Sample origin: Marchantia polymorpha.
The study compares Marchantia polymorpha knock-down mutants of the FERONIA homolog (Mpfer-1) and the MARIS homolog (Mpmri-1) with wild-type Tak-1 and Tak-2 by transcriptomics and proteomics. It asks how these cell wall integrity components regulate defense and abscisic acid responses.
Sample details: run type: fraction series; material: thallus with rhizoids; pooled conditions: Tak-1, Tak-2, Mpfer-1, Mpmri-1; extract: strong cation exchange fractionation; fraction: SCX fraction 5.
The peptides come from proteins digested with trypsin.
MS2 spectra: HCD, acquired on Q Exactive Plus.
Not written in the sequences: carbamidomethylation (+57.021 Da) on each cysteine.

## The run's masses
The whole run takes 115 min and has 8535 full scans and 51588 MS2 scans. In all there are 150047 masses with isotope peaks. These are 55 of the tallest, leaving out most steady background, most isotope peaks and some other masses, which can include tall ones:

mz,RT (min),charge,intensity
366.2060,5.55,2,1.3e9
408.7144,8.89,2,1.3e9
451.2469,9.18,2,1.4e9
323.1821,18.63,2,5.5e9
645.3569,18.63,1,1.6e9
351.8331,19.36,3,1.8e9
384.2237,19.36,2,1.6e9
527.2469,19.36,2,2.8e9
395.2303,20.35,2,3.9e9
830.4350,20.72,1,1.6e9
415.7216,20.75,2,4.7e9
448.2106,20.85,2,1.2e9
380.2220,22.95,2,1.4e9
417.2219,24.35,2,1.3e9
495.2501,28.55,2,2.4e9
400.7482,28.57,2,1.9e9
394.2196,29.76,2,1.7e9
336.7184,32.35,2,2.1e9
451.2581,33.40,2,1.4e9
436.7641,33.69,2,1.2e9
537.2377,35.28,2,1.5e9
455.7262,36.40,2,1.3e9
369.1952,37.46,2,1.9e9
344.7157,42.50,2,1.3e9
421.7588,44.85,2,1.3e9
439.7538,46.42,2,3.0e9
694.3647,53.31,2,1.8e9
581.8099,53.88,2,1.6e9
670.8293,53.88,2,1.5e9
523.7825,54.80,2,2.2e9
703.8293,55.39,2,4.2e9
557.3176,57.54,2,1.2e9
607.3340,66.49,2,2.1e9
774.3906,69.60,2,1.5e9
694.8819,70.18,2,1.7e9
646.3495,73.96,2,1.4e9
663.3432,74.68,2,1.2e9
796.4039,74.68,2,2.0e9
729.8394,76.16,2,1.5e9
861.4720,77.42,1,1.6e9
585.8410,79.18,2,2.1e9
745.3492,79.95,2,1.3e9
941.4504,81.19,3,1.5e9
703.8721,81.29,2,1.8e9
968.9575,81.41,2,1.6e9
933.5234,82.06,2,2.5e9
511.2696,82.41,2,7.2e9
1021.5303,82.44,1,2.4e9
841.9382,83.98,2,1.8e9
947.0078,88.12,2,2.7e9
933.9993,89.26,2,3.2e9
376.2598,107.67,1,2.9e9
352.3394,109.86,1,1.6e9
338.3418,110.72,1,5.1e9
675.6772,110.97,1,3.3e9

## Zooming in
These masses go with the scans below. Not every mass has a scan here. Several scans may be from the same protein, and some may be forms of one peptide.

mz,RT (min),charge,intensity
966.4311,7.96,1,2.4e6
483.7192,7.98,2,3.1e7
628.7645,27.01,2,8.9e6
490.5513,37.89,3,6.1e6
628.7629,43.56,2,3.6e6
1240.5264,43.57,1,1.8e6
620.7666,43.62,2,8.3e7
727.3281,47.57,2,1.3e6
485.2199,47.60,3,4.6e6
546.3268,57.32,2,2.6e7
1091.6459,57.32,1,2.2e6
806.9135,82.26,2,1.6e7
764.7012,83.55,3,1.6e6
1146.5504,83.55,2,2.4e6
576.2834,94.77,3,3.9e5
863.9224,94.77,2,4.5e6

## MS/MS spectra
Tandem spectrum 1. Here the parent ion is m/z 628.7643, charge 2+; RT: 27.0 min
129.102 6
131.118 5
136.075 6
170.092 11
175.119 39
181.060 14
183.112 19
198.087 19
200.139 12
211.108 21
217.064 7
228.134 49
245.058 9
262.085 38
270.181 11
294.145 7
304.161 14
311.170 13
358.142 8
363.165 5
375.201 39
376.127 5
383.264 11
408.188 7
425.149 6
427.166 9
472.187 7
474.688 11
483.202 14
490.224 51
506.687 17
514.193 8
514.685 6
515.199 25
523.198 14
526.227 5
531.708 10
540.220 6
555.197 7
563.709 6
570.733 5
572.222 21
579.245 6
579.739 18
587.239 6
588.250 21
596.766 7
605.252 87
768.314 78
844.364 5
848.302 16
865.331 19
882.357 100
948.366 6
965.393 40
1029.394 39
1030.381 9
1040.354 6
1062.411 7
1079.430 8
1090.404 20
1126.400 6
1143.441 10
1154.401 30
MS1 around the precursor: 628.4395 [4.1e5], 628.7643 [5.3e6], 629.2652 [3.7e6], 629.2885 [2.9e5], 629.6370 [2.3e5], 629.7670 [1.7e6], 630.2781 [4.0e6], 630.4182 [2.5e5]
Ions assigned:
175.119 y1 +R
304.161 y2 +E
375.201 y3 +A
490.224 y4 +D
605.252 y5 +D
768.314 y6 +Y
882.357 y7 +N
1029.394 y8 +M(+15.99)
515.199 y8++
1143.441 y9 +N
572.222 y9++
228.134 b2 +LN
587.239 y5-H2O
865.331 y7-NH3
965.393 y8-CH4SO
483.202 y8-CH4SO++
506.687 y8-NH3++
1079.430 y9-CH4SO
1126.400 y9-NH3
540.220 y9-CH4SO++
563.709 y9-NH3++
211.108 b2-NH3
311.170 b3-CH4SO
358.142 b3-NH3
472.187 b4-NH3
200.139 a2
596.766 precursor-CH4SO++
262.085 internal-NM(+15.99)
376.127 internal-NM(+15.99)N
425.149 internal-M(+15.99)NY
136.075 Y immonium
Peptide call: LNM(+15.99)NYDDAER
Posterior probability: 0.99
From: Eukaryotic translation initiation factor 3 subunit E (AXG93_3960s1480, A0A176VI58)

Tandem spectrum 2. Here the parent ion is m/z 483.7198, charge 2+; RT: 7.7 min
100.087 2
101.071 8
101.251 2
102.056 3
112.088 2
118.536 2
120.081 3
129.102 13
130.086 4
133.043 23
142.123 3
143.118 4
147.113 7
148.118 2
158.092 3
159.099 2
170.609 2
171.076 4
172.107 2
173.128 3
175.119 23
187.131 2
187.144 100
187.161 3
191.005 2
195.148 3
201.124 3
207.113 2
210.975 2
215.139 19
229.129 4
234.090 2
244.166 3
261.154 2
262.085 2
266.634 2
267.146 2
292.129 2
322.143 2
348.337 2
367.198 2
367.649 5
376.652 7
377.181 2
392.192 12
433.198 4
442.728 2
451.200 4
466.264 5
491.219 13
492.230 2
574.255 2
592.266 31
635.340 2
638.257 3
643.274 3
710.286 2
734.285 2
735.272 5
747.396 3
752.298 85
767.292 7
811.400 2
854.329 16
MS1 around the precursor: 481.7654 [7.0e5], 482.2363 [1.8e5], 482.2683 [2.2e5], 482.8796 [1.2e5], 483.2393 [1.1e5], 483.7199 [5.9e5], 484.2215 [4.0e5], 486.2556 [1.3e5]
Ions assigned:
175.119 y1 +R
377.181 y3 +SD
491.219 y4 +N
592.266 y5 +T
752.298 y6 +C
376.652 y6++
433.198 y7++ +L
215.139 b2 +TL
158.092 y1-NH3
574.255 y5-H2O
734.285 y6-H2O
735.272 y6-NH3
367.649 y6-H2O++
187.144 a2
234.090 internal-CT-CO
262.085 internal-CT
112.088 R-NH3 immonium
133.043 C(cam) immonium
Peptide call: TLCTNSDR
Posterior probability: 0.99
From: Eukaryotic translation initiation factor 3 subunit E (AXG93_3960s1480, A0A176VI58)

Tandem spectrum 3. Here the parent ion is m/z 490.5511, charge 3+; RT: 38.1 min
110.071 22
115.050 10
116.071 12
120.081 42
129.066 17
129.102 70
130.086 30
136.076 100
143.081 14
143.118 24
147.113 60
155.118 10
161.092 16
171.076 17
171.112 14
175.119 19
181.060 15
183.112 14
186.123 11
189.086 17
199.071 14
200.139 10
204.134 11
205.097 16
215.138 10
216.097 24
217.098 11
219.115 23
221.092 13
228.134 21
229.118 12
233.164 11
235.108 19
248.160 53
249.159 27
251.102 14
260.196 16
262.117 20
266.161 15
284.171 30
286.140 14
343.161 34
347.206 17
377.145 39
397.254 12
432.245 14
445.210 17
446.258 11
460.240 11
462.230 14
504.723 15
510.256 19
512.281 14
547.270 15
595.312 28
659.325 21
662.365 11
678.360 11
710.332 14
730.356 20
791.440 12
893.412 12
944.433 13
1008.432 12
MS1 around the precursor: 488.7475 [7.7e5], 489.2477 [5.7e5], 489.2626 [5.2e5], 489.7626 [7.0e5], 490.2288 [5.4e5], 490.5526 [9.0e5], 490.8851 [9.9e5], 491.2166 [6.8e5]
Ions assigned:
147.113 y1 +K
284.171 y2 +H
397.254 y3 +I
512.281 y4 +D
659.325 y5 +M(+15.99)
730.356 y6 +A
893.412 y7 +Y
1008.432 y8 +D
504.723 y8++
216.097 b2 +TN
129.102 y1-H2O
130.086 y1-NH3
266.161 y2-H2O
199.071 b2-NH3
110.071 H immonium
136.076 Y immonium
Peptide call: TNM(+15.99)VDYAM(+15.99)DIHK
Posterior probability: 0.99
From: Eukaryotic translation initiation factor 3 subunit E (AXG93_3960s1480, A0A176VI58)

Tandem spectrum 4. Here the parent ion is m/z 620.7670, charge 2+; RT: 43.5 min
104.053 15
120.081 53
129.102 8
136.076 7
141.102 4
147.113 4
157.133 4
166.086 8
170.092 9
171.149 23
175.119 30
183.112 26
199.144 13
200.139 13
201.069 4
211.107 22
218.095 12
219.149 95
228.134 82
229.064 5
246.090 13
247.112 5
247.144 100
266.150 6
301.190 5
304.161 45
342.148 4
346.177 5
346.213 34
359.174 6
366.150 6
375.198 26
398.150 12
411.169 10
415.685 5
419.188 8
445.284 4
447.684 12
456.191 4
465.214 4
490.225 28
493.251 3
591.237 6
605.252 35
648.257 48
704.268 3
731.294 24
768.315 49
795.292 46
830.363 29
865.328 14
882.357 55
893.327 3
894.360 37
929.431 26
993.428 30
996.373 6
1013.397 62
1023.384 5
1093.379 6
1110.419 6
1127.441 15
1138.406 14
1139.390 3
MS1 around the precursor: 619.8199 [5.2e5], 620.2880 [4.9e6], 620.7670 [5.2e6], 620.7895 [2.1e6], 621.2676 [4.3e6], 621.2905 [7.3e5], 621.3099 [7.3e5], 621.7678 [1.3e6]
Against scan 1, the neutral mass is about 15.99 Da lighter. The peaks in common include scan 1's b2, y1, y2, y3, y4, y5, y6 and y7. Shifted by that mass: that scan's y8 to 1013.397, y9 to 1127.441.
Ions assigned:
175.119 y1 +R
304.161 y2 +E
375.198 y3 +A
490.225 y4 +D
605.252 y5 +D
768.315 y6 +Y
882.357 y7 +N
1013.397 y8 +M
1127.441 y9 +N
228.134 b2 +LN
359.174 b3 +M
865.328 y7-NH3
996.373 y8-NH3
1110.419 y9-NH3
211.107 b2-NH3
342.148 b3-NH3
456.191 b4-NH3
200.139 a2
218.095 internal-NM-CO
246.090 internal-NM
104.053 M immonium
136.076 Y immonium
Peptide call: LNMNYDDAER
Posterior probability: 0.99
From: Eukaryotic translation initiation factor 3 subunit E (AXG93_3960s1480, A0A176VI58)

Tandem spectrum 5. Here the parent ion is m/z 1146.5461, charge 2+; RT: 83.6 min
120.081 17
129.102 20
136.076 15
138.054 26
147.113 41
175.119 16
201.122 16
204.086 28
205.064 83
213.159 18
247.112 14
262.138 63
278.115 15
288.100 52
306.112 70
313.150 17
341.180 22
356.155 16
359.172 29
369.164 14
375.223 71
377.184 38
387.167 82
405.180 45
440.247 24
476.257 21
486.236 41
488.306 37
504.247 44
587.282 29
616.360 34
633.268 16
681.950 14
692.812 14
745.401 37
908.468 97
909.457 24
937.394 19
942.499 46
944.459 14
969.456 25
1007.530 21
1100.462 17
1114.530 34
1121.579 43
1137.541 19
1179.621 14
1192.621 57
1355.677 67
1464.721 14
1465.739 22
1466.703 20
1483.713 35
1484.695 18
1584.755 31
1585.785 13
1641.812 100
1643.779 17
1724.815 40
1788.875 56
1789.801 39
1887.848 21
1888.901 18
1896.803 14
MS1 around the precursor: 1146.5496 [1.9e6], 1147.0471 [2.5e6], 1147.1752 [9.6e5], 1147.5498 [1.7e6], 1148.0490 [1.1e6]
Ions assigned:
147.113 y1 +K
262.138 y2 +D
375.223 y3 +I
488.306 y4 +I
616.360 y5 +Q
745.401 y6 +E
908.468 y7 +Y
1007.530 y8 +V
1121.579 y9 +N
1192.621 y10 +A
1355.677 y11 +Y
1483.713 y12 +Q
1641.812 y14 +GT
944.459 y16++ +VM(+15.99)
205.064 b2 +M(+15.99)G
306.112 b3 +T
405.180 b4 +V
504.247 b5 +V
937.394 b9
1100.462 b10 +Y
129.102 y1-H2O
1465.739 y12-H2O
1466.703 y12-NH3
288.100 b3-H2O
341.180 b4-CH4SO
387.167 b4-H2O
440.247 b5-CH4SO
486.236 b5-H2O
587.282 b6-CH4SO
633.268 b6-H2O
278.115 a3
377.184 a4
1137.541 precursor-H2O++
201.122 internal-TV
247.112 internal-VM(+15.99)
136.076 Y immonium
Peptide call: M(+15.99)GTVVM(+15.99)GTQYANVYEQIIDK
Posterior probability: 0.99
From: Eukaryotic translation initiation factor 3 subunit E (AXG93_3960s1480, A0A176VI58)

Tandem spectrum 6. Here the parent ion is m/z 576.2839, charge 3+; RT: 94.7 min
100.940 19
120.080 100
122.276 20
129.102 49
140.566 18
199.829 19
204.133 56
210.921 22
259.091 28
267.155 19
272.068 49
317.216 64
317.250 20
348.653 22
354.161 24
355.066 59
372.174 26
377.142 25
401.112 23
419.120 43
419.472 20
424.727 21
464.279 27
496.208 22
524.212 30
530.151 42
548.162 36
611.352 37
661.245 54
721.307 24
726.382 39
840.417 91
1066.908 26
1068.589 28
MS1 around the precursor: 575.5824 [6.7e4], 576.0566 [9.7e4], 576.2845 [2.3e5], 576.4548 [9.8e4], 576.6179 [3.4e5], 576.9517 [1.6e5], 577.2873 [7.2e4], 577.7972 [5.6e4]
Ions assigned:
204.133 y2 +GK
317.216 y3 +L
464.279 y4 +F
611.352 y5 +F
726.382 y6 +D
840.417 y7 +N
419.120 b3 +ECE
548.162 b4 +E
661.245 b5 +L
129.102 y1-H2O
272.068 b2-H2O
401.112 b3-H2O
530.151 b4-H2O
259.091 internal-EE
354.161 internal-EEL-H2O
372.174 internal-EEL
377.142 internal-NDF
524.212 internal-NDFF
120.080 F immonium
Peptide call: ECEELILNDFFLGK
Posterior probability: 0.99
From: Eukaryotic translation initiation factor 3 subunit E (AXG93_3960s1480, A0A176VI58)

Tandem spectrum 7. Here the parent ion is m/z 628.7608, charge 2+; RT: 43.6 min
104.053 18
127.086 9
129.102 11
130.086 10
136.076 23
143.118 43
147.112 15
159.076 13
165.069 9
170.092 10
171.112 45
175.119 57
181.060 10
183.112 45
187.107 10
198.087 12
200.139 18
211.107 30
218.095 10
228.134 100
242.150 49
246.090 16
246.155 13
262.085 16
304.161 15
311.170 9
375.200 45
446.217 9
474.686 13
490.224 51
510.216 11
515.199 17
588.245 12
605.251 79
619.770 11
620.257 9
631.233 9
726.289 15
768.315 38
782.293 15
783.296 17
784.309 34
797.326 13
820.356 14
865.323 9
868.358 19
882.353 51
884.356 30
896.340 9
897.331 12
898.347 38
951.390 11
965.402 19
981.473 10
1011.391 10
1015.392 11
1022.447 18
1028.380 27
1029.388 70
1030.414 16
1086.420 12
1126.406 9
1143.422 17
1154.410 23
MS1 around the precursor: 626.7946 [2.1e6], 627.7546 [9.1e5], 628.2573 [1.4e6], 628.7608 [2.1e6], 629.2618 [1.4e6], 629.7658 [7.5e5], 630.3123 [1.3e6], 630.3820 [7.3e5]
Same precursor as scan 1, but 17 min later. The peaks in common include scan 1's y2, y3, y4, y5, y6, y7, y8 and y8++.
Ions assigned:
175.119 y1 +R
304.161 y2 +E
375.200 y3 +A
490.224 y4 +D
605.251 y5 +D
768.315 y6 +Y
882.353 y7 +N
1029.388 y8 +M(+15.99)
515.199 y8++
228.134 b2 +LN
865.323 y7-NH3
1126.406 y9-NH3
211.107 b2-NH3
311.170 b3-CH4SO
200.139 a2
262.085 internal-NM(+15.99)
104.053 M immonium
136.076 Y immonium
Peptide call: LNM(+15.99)NYDDAER
Posterior probability: 0.90
From: Eukaryotic translation initiation factor 3 subunit E (AXG93_3960s1480, A0A176VI58)
Further peaks fit a co-eluting peptide: AVAMSATDGM(+15.99)MR, 2+, precursor 628.77. Ions: b2 171.112, b3 242.150, y4 510.216, y6 726.289, y7 797.326, y8 884.356, b10 951.390, y9 1015.392

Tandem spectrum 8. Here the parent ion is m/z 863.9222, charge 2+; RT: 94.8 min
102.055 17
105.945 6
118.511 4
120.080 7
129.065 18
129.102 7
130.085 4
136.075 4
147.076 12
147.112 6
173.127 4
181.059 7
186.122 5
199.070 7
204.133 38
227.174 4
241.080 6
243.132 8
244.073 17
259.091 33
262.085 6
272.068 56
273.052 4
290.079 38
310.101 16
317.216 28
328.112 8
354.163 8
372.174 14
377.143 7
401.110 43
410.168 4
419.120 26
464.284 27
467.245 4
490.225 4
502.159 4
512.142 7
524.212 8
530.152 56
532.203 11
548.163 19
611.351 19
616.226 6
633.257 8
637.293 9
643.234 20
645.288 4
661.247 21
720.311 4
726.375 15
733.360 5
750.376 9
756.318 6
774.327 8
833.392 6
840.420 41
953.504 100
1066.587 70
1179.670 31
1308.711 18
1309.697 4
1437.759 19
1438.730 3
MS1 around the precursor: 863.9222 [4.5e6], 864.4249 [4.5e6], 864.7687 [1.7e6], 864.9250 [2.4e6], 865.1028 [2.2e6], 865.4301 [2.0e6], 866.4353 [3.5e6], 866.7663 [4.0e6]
Same neutral mass as scan 6, in a different charge state and at about the same time. Shared peaks include scan 6's b4, b5, y2, y3, y4, y5, y6 and y7.
Ions assigned:
147.112 y1 +K
204.133 y2 +G
317.216 y3 +L
464.284 y4 +F
611.351 y5 +F
726.375 y6 +D
840.420 y7 +N
953.504 y8 +L
1066.587 y9 +I
1179.670 y10 +L
1308.711 y11 +E
1437.759 y12 +E
290.079 b2 +EC
419.120 b3 +E
548.163 b4 +E
661.247 b5 +L
774.327 b6 +I
129.102 y1-H2O
130.085 y1-NH3
186.122 y2-H2O
272.068 b2-H2O
401.110 b3-H2O
530.152 b4-H2O
643.234 b5-H2O
756.318 b6-H2O
102.055 a1
262.085 a2
227.174 internal-LI
241.080 internal-EE-H2O
243.132 internal-EL
259.091 internal-EE
354.163 internal-EEL-H2O
372.174 internal-EEL
377.143 internal-NDF
410.168 internal-DFF
490.225 internal-LNDF
524.212 internal-NDFF
532.203 internal-CEEL
120.080 F immonium
Peptide call: ECEELILNDFFLGK
Posterior probability: 0.99
From: Eukaryotic translation initiation factor 3 subunit E (AXG93_3960s1480, A0A176VI58)

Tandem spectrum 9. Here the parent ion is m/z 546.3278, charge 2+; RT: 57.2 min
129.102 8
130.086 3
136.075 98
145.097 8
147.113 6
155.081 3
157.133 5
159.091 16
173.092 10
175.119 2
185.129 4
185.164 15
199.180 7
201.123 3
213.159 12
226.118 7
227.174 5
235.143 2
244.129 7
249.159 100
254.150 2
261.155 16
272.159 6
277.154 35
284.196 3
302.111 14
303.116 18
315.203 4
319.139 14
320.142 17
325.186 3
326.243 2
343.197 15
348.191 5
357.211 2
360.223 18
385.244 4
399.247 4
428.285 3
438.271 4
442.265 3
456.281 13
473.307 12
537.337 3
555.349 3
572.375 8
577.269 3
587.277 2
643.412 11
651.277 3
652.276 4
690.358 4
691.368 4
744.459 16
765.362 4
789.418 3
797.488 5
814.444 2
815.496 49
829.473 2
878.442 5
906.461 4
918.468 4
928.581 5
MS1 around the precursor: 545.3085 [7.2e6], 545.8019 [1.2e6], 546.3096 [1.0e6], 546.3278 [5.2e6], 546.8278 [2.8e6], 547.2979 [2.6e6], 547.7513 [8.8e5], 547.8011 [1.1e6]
Ions assigned:
147.113 y1 +K
261.155 y2 +N
360.223 y3 +V
473.307 y4 +I
572.375 y5 +V
643.412 y6 +A
744.459 y7 +T
815.496 y8 +A
928.581 y9 +L
277.154 b2 +YL
348.191 b3 +A
129.102 y1-H2O
130.086 y1-NH3
244.129 y2-NH3
343.197 y3-NH3
456.281 y4-NH3
555.349 y5-NH3
797.488 y8-H2O
399.247 y8-H2O++
249.159 a2
145.097 internal-AT-CO
155.081 internal-AT-H2O
157.133 internal-LA-CO
173.092 internal-AT
185.129 internal-LA
185.164 internal-VI-CO
213.159 internal-VI
254.150 internal-TAV-H2O
272.159 internal-TAV
284.196 internal-AVI
357.211 internal-LATA
385.244 internal-TAVI
136.075 Y immonium
Peptide call: YLATAVIVNK
Posterior probability: 0.99
From: Eukaryotic translation initiation factor 3 subunit E (AXG93_3960s1480, A0A176VI58)

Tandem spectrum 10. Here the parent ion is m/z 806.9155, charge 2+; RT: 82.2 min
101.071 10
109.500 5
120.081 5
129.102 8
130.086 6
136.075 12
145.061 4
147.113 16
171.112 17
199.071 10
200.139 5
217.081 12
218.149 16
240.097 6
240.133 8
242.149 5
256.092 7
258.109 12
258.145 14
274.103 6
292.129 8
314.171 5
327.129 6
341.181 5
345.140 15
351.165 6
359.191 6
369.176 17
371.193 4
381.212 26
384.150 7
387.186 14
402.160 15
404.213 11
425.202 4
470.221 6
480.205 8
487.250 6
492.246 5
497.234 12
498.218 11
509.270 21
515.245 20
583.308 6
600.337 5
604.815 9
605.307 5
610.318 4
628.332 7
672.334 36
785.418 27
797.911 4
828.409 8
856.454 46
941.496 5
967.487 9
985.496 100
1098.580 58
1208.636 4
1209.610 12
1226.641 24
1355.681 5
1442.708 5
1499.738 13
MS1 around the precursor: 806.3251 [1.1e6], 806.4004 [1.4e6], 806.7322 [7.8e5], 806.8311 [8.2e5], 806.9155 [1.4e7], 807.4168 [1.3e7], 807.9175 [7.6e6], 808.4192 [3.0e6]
Ions assigned:
147.113 y1 +K
218.149 y2 +A
381.212 y3 +Y
509.270 y4 +Q
672.334 y5 +Y
785.418 y6 +L
856.454 y7 +A
985.496 y8 +E
1098.580 y9 +I
1226.641 y10 +Q
1355.681 y11 +E
1442.708 y12 +S
1499.738 y13 +G
171.112 b2 +IG
258.145 b3 +S
387.186 b4 +E
515.245 b5 +Q
628.332 b6 +I
828.409 b8 +EA
941.496 b9 +L
129.102 y1-H2O
130.086 y1-NH3
200.139 y2-H2O
492.246 y4-NH3
967.487 y8-H2O
1208.636 y10-H2O
1209.610 y10-NH3
604.815 y10-H2O++
605.307 y10-NH3++
240.133 b3-H2O
369.176 b4-H2O
497.234 b5-H2O
498.218 b5-NH3
610.318 b6-H2O
359.191 a4
487.250 a5
600.337 a6
797.911 precursor-H2O++
145.061 internal-GS
199.071 internal-SE-H2O
217.081 internal-SE
240.097 internal-EQ-H2O
242.149 internal-QI
256.092 internal-GSE-H2O
258.109 internal-EQ
274.103 internal-GSE
292.129 internal-YQ
314.171 internal-IEA
327.129 internal-SEQ-H2O
345.140 internal-SEQ
371.193 internal-EQI
402.160 internal-GSEQ
101.071 Q immonium
136.075 Y immonium
Peptide call: IGSEQIEALYQYAK
Posterior probability: 0.99
From: Eukaryotic translation initiation factor 3 subunit E (AXG93_3960s1480, A0A176VI58)

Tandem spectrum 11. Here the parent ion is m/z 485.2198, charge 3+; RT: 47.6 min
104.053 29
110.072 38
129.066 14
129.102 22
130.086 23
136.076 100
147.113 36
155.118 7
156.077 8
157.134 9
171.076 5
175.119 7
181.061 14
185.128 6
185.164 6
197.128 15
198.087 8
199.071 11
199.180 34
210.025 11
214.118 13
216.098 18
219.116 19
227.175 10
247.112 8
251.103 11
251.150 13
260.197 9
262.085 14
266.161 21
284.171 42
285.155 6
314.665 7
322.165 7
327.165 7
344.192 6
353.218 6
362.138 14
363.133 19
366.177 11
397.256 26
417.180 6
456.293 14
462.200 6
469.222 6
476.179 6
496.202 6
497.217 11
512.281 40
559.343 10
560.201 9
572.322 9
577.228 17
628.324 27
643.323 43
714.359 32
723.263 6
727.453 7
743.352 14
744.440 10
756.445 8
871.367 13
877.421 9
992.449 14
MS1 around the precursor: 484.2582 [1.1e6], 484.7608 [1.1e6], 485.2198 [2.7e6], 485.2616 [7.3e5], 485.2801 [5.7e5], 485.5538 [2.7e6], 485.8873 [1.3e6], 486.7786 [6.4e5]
Compared with scan 3, the neutral mass is about 15.99 Da lighter. Recurring here: that scan's b2, y1, y2, y3 and y4. Moved by the same mass: scan 3's y5 to 643.323, y6 to 714.359, y7 to 877.421, y8 to 992.449.
Ions assigned:
147.113 y1 +K
284.171 y2 +H
397.256 y3 +I
512.281 y4 +D
643.323 y5 +M
322.165 y5++
714.359 y6 +A
877.421 y7 +Y
992.449 y8 +D
216.098 b2 +TN
363.133 b3 +M(+15.99)
462.200 b4 +V
577.228 b5 +D
129.102 y1-H2O
130.086 y1-NH3
266.161 y2-H2O
198.087 b2-H2O
199.071 b2-NH3
560.201 b5-NH3
723.263 b6-NH3
219.116 internal-M(+15.99)V-CO
247.112 internal-M(+15.99)V
251.150 internal-IH
262.085 internal-NM(+15.99)
362.138 internal-M(+15.99)VD
366.177 internal-DIH
476.179 internal-NM(+15.99)VD
497.217 internal-MDIH
104.053 M immonium
110.072 H immonium
136.076 Y immonium
Peptide call: TNM(+15.99)VDYAMDIHK
Posterior probability: 0.99
From: Eukaryotic translation initiation factor 3 subunit E (AXG93_3960s1480, A0A176VI58)

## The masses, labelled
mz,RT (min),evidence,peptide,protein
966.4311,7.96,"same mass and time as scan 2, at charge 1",TLCTNSDR,Eukaryotic translation initiation factor 3 subunit E (A0A176VI58)
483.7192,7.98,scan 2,TLCTNSDR,Eukaryotic translation initiation factor 3 subunit E (A0A176VI58)
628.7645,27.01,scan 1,LNM(+15.99)NYDDAER,Eukaryotic translation initiation factor 3 subunit E (A0A176VI58)
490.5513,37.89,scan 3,TNM(+15.99)VDYAM(+15.99)DIHK,Eukaryotic translation initiation factor 3 subunit E (A0A176VI58)
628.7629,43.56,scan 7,LNM(+15.99)NYDDAER,Eukaryotic translation initiation factor 3 subunit E (A0A176VI58)
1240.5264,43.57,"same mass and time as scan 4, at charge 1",LNMNYDDAER,Eukaryotic translation initiation factor 3 subunit E (A0A176VI58)
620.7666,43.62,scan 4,LNMNYDDAER,Eukaryotic translation initiation factor 3 subunit E (A0A176VI58)
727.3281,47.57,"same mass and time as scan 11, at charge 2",TNM(+15.99)VDYAMDIHK,Eukaryotic translation initiation factor 3 subunit E (A0A176VI58)
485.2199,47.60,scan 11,TNM(+15.99)VDYAMDIHK,Eukaryotic translation initiation factor 3 subunit E (A0A176VI58)
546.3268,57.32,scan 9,YLATAVIVNK,Eukaryotic translation initiation factor 3 subunit E (A0A176VI58)
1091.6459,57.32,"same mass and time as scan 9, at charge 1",YLATAVIVNK,Eukaryotic translation initiation factor 3 subunit E (A0A176VI58)
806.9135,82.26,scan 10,IGSEQIEALYQYAK,Eukaryotic translation initiation factor 3 subunit E (A0A176VI58)
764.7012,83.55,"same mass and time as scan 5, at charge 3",M(+15.99)GTVVM(+15.99)GTQYANVYEQIIDK,Eukaryotic translation initiation factor 3 subunit E (A0A176VI58)
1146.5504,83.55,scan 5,M(+15.99)GTVVM(+15.99)GTQYANVYEQIIDK,Eukaryotic translation initiation factor 3 subunit E (A0A176VI58)
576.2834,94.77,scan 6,ECEELILNDFFLGK,Eukaryotic translation initiation factor 3 subunit E (A0A176VI58)
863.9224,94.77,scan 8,ECEELILNDFFLGK,Eukaryotic translation initiation factor 3 subunit E (A0A176VI58)

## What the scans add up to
- Scans 1, 2, 3, 4, 5, 6, 7, 8, 9, 10 and 11: 7 peptides of Eukaryotic translation initiation factor 3 subunit E (AXG93_3960s1480, A0A176VI58). These scans cover residues 48-59, 122-135, 155-162, 253-262, 308-321, 365-374 and 393-412 of its 440 residues.